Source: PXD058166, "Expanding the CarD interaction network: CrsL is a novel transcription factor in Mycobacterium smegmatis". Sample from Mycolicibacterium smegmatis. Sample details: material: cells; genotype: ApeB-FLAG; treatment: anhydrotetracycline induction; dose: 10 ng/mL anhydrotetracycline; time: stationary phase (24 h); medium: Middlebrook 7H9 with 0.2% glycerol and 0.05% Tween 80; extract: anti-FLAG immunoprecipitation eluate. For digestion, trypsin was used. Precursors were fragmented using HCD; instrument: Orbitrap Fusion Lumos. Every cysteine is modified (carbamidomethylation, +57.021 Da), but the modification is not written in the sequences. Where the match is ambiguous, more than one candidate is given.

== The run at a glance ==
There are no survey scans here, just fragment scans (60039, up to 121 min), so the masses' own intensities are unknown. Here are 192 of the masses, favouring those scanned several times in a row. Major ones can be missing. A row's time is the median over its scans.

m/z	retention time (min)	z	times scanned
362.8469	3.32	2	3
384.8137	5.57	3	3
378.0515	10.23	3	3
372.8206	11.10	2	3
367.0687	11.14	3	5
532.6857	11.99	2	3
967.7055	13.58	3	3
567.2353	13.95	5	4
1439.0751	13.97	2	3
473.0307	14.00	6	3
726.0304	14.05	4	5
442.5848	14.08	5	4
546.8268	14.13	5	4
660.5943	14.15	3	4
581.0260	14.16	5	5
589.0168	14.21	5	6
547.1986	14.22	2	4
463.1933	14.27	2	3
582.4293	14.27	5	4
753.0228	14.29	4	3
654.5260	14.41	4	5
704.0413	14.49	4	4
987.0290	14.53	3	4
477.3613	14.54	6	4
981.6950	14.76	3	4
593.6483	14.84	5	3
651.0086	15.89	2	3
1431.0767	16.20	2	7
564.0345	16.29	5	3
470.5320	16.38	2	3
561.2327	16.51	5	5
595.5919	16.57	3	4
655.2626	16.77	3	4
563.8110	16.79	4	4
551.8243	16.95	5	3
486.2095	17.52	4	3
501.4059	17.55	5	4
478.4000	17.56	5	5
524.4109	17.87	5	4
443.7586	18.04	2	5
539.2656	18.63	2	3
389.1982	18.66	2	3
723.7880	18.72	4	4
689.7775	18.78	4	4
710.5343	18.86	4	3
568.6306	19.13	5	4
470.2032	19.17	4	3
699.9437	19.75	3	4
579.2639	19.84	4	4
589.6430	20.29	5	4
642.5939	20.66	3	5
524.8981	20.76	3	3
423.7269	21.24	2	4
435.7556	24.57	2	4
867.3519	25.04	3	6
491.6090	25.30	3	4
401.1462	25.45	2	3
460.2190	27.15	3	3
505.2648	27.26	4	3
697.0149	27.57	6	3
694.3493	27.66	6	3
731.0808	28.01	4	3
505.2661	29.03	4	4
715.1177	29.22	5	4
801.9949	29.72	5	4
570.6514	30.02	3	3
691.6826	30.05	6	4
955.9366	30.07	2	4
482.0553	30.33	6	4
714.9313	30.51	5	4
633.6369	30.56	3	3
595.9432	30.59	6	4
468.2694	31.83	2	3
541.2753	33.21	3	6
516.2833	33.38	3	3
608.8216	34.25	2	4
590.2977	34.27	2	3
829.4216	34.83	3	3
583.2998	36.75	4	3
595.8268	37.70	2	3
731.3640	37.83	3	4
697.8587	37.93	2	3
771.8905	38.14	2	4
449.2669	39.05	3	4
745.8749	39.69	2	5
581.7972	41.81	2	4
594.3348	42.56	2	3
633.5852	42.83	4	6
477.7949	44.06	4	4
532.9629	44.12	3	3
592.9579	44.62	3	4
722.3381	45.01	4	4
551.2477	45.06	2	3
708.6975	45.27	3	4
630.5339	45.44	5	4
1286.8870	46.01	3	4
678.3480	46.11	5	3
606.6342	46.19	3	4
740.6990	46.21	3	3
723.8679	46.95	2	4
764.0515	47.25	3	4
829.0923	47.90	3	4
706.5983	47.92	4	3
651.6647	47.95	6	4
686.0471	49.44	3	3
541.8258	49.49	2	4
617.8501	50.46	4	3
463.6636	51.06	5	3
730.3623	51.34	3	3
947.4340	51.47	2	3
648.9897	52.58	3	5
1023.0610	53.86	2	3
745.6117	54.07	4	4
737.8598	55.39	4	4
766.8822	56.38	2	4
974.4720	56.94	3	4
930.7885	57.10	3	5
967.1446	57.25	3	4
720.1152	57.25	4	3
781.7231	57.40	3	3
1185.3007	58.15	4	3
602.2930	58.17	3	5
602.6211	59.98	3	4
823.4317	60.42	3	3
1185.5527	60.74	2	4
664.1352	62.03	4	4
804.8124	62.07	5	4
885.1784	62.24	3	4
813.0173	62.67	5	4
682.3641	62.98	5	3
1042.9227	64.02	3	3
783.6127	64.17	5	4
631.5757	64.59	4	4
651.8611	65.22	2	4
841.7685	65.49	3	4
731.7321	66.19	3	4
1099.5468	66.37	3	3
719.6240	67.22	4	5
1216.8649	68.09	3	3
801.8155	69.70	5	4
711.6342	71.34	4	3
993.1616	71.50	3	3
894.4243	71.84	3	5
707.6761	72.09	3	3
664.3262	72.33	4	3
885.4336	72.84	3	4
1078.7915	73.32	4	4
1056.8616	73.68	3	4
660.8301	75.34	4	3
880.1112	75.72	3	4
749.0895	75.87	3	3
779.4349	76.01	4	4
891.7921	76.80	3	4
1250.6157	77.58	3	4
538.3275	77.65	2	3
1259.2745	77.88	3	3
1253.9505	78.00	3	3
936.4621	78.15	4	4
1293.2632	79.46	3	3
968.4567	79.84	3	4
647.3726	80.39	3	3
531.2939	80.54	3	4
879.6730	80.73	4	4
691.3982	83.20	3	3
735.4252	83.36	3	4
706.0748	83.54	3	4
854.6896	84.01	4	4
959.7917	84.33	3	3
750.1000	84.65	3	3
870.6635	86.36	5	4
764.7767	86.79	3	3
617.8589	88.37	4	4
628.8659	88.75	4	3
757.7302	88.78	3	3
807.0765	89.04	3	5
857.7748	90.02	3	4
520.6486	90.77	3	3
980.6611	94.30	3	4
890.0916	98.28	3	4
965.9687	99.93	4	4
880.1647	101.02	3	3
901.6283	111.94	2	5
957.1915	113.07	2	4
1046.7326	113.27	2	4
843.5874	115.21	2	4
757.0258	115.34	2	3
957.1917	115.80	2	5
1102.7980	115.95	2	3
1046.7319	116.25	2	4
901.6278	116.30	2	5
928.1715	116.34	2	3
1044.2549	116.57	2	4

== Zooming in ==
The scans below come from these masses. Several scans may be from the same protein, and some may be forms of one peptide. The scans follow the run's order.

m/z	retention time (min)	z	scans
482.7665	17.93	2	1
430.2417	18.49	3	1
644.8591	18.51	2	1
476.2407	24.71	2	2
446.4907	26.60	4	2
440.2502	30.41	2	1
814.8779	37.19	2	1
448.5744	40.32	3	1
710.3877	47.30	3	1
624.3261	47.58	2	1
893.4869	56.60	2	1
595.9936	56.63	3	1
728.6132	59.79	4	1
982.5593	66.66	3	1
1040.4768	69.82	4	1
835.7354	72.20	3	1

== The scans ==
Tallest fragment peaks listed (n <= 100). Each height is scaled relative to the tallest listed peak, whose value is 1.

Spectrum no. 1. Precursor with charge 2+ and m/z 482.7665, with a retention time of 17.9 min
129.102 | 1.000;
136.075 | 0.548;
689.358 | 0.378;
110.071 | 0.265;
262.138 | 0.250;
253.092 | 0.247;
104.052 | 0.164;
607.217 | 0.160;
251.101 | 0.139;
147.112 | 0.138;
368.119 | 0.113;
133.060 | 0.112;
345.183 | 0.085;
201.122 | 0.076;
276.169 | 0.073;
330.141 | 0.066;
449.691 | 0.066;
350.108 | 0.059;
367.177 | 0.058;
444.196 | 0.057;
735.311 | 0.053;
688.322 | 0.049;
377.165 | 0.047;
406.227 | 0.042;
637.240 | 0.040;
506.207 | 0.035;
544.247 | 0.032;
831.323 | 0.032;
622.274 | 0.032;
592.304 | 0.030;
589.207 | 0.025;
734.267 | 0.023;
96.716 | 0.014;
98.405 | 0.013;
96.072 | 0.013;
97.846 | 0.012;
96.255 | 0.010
Marked peaks:
147.11  y1
406.23  y4
592.30  y5
689.36  y6
345.18  y6++
276.17  b2
129.10  y1-H2O
201.12  y2-NH3
Match: FKPWTSAK [0.98]

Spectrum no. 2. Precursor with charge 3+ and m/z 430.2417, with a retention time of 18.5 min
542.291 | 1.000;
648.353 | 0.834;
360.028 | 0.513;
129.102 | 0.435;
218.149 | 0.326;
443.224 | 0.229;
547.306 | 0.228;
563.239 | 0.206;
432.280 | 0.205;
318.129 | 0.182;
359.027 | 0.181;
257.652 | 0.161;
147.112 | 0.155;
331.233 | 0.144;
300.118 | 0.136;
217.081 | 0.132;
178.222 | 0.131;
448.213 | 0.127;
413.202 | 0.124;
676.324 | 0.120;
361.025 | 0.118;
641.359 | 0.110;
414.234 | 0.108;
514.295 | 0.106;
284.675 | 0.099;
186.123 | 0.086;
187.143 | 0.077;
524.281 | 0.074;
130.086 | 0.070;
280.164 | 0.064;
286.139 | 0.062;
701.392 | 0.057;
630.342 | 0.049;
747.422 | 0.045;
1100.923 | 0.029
Marked peaks:
147.11  y1
218.15  y2
331.23  y3
432.28  y4
547.31  y5
648.35  y6
747.42  y7
443.22  b5
542.29  b6
641.36  b7
129.10  y1-H2O
130.09  y1-NH3
630.34  y6-H2O
524.28  b6-H2O
514.30  a6
186.12  int GK
217.08  int TD
286.14  int ADV
300.12  int TDT-H2O
318.13  int TDT
414.23  int KADV
Match: AGKADVVTDTIAK [0.99]

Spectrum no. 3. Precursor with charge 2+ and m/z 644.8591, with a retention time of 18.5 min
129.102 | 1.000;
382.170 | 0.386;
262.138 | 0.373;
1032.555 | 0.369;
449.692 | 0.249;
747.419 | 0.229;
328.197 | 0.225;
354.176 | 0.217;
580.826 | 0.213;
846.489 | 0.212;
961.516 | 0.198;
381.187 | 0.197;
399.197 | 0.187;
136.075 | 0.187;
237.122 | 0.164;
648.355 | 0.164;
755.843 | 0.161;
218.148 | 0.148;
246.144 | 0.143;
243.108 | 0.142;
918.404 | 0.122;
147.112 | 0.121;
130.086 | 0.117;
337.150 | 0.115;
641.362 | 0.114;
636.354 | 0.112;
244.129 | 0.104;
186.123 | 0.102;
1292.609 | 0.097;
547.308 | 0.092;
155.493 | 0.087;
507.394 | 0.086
The same neutral mass as scan 2, in a different charge state and at about the same time. The peaks in common include scan 2's b7, y1, y2, y5, y6 and y7.
Marked peaks:
147.11  y1
218.15  y2
547.31  y5
648.36  y6
747.42  y7
846.49  y8
961.52  y9
1032.56  y10
580.83  y11++
328.20  b4
641.36  b7
129.10  y1-H2O
130.09  y1-NH3
Match: AGKADVVTDTIAK [0.99]

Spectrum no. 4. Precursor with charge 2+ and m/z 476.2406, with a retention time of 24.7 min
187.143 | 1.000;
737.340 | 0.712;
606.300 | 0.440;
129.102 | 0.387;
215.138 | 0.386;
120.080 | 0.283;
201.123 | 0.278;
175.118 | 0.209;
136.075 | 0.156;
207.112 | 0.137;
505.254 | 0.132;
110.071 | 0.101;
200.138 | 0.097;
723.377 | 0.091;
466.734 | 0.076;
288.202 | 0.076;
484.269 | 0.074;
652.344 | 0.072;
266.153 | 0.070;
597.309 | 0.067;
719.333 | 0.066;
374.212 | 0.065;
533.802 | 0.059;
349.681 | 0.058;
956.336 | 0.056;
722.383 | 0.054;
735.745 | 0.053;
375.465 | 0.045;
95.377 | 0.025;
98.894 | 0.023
Marked peaks:
175.12  y1
374.21  y3
505.25  y4
606.30  y5
737.34  y6
215.14  b2
719.33  y6-H2O
187.14  a2
Match: TLMTMAQR [0.95]

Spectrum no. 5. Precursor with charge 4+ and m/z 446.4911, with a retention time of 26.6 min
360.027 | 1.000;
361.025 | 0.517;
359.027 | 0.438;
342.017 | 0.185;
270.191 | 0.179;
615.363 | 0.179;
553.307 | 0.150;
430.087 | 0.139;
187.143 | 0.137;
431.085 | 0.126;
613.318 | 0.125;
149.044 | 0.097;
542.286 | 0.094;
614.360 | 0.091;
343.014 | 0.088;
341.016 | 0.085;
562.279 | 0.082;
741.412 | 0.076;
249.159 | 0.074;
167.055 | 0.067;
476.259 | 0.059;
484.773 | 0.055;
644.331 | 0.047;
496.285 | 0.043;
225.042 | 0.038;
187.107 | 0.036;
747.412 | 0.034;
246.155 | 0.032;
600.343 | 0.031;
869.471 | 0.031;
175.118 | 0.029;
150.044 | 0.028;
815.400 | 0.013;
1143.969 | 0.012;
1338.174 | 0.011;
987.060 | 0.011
Marked peaks:
175.12  y1
476.26  y4
613.32  y5
741.41  y6
869.47  y7
484.77  y8++
542.29  y9++
644.33  y11++
270.19  b2
496.29  b4
553.31  b5
815.40  b7
Match: RLPEGFDVQKHFGPR [0.99]

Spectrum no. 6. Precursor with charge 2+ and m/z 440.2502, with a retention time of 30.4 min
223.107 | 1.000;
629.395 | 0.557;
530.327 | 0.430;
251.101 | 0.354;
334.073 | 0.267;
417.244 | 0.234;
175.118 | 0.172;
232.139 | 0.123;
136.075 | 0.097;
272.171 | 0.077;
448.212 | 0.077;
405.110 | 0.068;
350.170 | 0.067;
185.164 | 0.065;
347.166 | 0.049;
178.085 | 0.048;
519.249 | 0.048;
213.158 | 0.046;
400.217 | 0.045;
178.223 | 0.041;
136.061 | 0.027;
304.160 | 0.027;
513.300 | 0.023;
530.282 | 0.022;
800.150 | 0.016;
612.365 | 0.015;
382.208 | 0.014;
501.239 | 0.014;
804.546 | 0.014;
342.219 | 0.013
Marked peaks:
175.12  y1
304.16  y2
417.24  y3
530.33  y4
629.40  y5
251.10  b2
350.17  b3
400.22  y3-NH3
513.30  y4-NH3
612.37  y5-NH3
223.11  a2
185.16  int VI-CO
213.16  int VI
136.08  Y immonium
Match: SYVILER [0.99]

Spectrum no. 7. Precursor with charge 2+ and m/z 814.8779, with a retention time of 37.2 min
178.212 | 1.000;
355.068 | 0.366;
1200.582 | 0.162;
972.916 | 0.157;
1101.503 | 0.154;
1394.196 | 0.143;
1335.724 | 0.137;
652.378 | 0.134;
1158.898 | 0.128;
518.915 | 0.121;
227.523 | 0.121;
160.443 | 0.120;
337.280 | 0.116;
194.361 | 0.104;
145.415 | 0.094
Marked peaks:
1101.50  y9
1200.58  y10
Match: NGQEVDLTETMTYK [0.60]

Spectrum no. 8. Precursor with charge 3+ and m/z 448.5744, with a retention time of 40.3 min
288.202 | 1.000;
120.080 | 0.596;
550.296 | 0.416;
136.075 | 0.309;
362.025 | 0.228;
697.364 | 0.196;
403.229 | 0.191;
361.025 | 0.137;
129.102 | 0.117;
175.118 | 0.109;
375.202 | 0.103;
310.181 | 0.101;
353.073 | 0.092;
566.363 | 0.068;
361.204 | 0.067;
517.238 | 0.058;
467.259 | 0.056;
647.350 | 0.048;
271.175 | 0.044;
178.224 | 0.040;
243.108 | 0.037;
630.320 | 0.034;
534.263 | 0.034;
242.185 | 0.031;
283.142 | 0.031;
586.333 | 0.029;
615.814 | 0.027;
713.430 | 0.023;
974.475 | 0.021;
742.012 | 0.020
Marked peaks:
175.12  y1
288.20  y2
403.23  y3
550.30  y4
697.36  y5
974.48  y7
615.81  y9++
242.19  b2
647.35  b5
271.18  y2-NH3
467.26  b4-NH3
630.32  b5-NH3
243.11  int QN
534.26  int KQNY
120.08  F immonium
136.08  Y immonium
Match: LKQNYFFDLR [0.99]

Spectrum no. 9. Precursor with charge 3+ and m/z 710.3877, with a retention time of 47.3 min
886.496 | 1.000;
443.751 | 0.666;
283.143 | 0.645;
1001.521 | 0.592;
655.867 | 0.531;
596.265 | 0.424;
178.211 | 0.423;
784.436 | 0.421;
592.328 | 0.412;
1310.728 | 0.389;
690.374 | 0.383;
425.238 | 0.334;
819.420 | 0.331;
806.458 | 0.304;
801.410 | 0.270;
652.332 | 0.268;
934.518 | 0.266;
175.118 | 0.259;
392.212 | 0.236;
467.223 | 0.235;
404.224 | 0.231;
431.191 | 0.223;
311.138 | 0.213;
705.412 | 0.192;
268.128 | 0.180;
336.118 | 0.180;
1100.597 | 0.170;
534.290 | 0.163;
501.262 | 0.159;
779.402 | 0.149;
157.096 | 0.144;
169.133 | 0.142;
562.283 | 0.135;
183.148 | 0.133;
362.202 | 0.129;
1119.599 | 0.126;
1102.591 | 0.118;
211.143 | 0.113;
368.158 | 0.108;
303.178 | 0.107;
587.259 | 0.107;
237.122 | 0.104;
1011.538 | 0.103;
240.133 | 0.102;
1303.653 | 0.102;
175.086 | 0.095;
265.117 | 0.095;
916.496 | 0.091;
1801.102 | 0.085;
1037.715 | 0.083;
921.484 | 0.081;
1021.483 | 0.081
Marked peaks:
362.20  y3
690.37  y6
886.50  y8
443.75  y8++
1001.52  y9
501.26  y9++
1100.60  y10
1310.73  y12
655.87  y12++
784.44  y15++
562.28  b5
819.42  b8
268.13  b3-H2O
431.19  b4-H2O
801.41  b8-H2O
1011.54  b10-H2O
157.10  a2
534.29  a5
183.15  int LP-CO
211.14  int LP
237.12  int TY-CO
265.12  int TY
425.24  int PLVD
Match: SPTYIGSLPLVDPVAEKTNK [0.90]

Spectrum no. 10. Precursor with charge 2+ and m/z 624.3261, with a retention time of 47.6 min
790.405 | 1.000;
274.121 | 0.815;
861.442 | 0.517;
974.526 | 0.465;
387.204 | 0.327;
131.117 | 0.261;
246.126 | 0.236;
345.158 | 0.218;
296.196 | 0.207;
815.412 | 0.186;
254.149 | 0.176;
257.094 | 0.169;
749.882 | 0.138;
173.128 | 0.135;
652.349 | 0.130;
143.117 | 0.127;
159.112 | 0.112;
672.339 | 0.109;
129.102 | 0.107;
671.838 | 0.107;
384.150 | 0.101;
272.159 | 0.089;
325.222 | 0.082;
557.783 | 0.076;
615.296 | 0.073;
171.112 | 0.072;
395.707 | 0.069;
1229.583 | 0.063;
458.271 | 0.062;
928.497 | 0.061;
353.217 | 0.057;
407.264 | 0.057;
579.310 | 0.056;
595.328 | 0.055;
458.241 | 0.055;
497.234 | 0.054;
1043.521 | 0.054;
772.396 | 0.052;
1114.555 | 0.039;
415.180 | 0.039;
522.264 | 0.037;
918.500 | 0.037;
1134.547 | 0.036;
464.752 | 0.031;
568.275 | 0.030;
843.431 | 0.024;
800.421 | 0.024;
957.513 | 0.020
Marked peaks:
407.26  y3
579.31  y5
790.41  y7
395.71  y7++
861.44  y8
974.53  y9
1134.55  y10
274.12  b2
387.20  b3
458.24  b4
129.10  y1-H2O
772.40  y7-H2O
843.43  y8-H2O
246.13  a2
345.16  int CLA
384.15  int PNGD
497.23  int PNGDL
Match: LCLAPNGDLFK [0.99]
Likely also present: GLTVGVLDADIYGHSVPR, charge 3, m/z 623.67; its peaks: b2 171.11, b3 272.16, y4 458.27, y5 595.33, y6 652.35, y7 815.41, y8 928.50, y9 1043.52, y10 1114.56, y11 1229.58

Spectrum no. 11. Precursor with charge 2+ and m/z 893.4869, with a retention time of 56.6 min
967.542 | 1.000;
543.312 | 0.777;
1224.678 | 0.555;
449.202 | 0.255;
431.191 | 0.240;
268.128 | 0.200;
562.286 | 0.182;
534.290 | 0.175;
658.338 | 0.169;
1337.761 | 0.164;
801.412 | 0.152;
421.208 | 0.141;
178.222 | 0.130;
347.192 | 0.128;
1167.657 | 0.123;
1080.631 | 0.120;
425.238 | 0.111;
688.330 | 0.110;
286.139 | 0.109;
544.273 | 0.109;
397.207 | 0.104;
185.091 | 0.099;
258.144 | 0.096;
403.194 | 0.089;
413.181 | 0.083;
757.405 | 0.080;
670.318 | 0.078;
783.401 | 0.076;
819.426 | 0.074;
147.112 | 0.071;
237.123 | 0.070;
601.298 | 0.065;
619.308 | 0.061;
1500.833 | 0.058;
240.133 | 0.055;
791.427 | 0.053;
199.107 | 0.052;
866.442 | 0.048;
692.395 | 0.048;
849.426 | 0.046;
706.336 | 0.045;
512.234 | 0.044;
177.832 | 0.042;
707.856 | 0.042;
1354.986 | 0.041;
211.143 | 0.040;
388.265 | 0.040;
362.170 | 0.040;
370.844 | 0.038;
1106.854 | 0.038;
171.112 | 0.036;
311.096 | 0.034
Relative to scan 9, this peptide measures about 343.18 Da lighter. Shared peaks include scan 9's b5 and b8. Moved by the same mass: that scan's y6 to 347.19 (y3 here), y8 to 543.31 (y5 here), y9 to 658.34 (y6 here), y10 to 757.41 (y7 here), y12 to 967.54 (y9 here).
Marked peaks:
147.11  y1
347.19  y3
543.31  y5
658.34  y6
757.41  y7
967.54  y9
1080.63  y10
1167.66  y11
1224.68  y12
1337.76  y13
1500.83  y14
185.09  b2
286.14  b3
449.20  b4
562.29  b5
619.31  b6
706.34  b7
819.43  b8
268.13  b3-H2O
431.19  b4-H2O
544.27  b5-H2O
601.30  b6-H2O
688.33  b7-H2O
801.41  b8-H2O
258.14  a3
421.21  a4
534.29  a5
791.43  a8
171.11  int IG
199.11  int PT
211.14  int LP
362.17  int PTY
397.21  int PVAE
425.24  int PLVD
Match: SPTYIGSLPLVDPVAEK [0.99]

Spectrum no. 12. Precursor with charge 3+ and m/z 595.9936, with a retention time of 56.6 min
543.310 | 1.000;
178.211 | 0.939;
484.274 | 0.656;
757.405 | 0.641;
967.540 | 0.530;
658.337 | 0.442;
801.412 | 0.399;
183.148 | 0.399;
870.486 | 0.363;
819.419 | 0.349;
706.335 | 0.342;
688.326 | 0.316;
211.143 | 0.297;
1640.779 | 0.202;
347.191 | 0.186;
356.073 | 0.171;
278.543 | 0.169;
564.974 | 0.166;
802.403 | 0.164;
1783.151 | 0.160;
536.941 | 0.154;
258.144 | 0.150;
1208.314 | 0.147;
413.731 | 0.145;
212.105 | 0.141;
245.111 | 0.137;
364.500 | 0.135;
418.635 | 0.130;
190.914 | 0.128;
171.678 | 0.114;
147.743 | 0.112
The same neutral mass as scan 11, in a different charge state and at about the same time. Recurring here: that scan's b7, b8, y3, y5, y6, y7 and y9.
Marked peaks:
347.19  y3
543.31  y5
658.34  y6
757.41  y7
870.49  y8
967.54  y9
484.27  y9++
706.34  b7
819.42  b8
688.33  b7-H2O
801.41  b8-H2O
258.14  a3
183.15  int LP-CO
211.14  int LP
Match: SPTYIGSLPLVDPVAEK [0.90]

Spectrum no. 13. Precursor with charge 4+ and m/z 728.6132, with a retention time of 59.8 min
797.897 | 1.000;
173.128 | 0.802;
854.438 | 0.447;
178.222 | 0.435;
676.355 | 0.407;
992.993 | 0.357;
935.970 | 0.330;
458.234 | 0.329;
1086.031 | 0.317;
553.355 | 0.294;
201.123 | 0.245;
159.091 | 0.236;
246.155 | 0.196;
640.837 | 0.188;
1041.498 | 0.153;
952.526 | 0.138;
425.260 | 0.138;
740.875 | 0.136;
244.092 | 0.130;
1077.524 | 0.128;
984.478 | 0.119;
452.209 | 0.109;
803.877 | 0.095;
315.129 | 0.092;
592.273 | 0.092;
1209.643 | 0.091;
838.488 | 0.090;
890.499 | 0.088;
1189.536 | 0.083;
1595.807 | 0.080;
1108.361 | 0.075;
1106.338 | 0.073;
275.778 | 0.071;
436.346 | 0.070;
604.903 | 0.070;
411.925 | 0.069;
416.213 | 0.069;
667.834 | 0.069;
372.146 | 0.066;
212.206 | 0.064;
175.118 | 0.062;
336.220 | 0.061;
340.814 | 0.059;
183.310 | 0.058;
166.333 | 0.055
Marked peaks:
175.12  y1
425.26  y3
553.36  y4
838.49  y7
952.53  y8
640.84  y11++
676.36  y12++
740.88  y13++
797.90  y14++
854.44  y15++
935.97  y16++
992.99  y17++
1086.03  y18++
201.12  b2
1041.50  b10
984.48  y17-NH3++
1077.52  y18-NH3++
173.13  a2
244.09  int NE
315.13  int NEA
159.09  W immonium
Match: SIADGPSIWNYINEAAQENGIDKHIR [0.99]

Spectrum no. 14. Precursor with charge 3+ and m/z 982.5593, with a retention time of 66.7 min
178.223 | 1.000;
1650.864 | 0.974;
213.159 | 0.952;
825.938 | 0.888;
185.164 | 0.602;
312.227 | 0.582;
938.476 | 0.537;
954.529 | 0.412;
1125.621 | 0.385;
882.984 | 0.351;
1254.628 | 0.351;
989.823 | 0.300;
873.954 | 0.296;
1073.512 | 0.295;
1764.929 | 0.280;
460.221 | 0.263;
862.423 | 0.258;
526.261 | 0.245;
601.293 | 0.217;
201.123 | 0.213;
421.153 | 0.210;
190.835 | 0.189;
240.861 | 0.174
Marked peaks:
1254.63  y12
1650.86  y16
825.94  y16++
213.16  b2
312.23  b3
938.48  y8-NH3
185.16  a2
201.12  int VT
Match: IVVIGSGATAVTLIPSLVNGGAAHVTMLQR [0.60]

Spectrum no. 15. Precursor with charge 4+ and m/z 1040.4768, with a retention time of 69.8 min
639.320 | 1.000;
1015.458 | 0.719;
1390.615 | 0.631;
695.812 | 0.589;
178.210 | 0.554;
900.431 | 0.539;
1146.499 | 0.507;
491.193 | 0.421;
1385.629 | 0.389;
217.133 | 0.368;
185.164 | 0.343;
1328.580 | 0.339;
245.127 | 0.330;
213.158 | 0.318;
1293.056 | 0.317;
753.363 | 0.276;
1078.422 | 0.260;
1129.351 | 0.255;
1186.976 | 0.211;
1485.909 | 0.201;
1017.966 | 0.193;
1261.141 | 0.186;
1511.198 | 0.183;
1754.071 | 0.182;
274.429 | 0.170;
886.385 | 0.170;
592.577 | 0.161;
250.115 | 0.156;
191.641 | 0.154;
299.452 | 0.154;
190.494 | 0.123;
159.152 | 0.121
Marked peaks:
639.32  y5
753.36  y6
900.43  y7
1015.46  y8
1146.50  y9
1390.62  y11
695.81  y11++
213.16  b2
1293.06  b23++
1328.58  b24++
185.16  a2
217.13  int PF-CO
245.13  int PF
491.19  int PFMD
Match: VLNYMDDNGFDRVEPQHPGDAVDALPFMDFNPGYFR [0.90]

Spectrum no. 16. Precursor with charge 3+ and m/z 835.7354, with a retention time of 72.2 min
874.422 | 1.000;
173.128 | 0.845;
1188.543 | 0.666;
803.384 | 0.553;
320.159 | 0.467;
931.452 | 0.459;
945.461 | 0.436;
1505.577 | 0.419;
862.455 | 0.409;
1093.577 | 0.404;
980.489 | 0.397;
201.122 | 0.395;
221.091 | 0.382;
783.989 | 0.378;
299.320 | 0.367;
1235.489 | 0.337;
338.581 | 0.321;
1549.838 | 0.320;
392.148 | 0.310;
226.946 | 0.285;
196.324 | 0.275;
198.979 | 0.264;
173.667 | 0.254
Marked peaks:
803.38  y7
874.42  y8
945.46  y9
1188.54  y11
201.12  b2
173.13  a2
Match: SIADGPSIWNYINEAAQENGIDK [0.60]

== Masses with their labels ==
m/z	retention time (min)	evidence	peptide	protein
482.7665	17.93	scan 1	FKPWTSAK	ethA
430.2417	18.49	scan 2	AGKADVVTDTIAK	ethA
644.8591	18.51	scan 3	AGKADVVTDTIAK	ethA
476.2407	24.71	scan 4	TLMTMAQR	ethA
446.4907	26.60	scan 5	RLPEGFDVQKHFGPR	ethA
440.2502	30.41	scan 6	SYVILER	ethA
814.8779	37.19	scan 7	NGQEVDLTETMTYK (uncertain)	ethA, if the peptide is right
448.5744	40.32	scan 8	LKQNYFFDLR	ethA
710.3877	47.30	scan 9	SPTYIGSLPLVDPVAEKTNK	ethA
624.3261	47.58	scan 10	LCLAPNGDLFK	ethA
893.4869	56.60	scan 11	SPTYIGSLPLVDPVAEK	ethA
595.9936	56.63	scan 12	SPTYIGSLPLVDPVAEK	ethA
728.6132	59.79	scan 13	SIADGPSIWNYINEAAQENGIDKHIR	ethA
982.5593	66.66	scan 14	IVVIGSGATAVTLIPSLVNGGAAHVTMLQR (uncertain)	ethA, if the peptide is right
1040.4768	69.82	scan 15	VLNYMDDNGFDRVEPQHPGDAVDALPFMDFNPGYFR	ethA
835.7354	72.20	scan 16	SIADGPSIWNYINEAAQENGIDK (uncertain)	ethA, if the peptide is right

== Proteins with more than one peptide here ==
- Scans 1, 2, 3, 4, 5, 6, 8, 9, 10, 11, 12, 13 and 15: 11 peptides of FAD-containing monooxygenase EthA (ethA, A0R665). These scans cover residues 31-37, 66-99, 208-227, 263-285, 293-303, 307-319, 405-440 and 457-466 of its 492 residues. Scans 7, 14 and 16 may belong here too.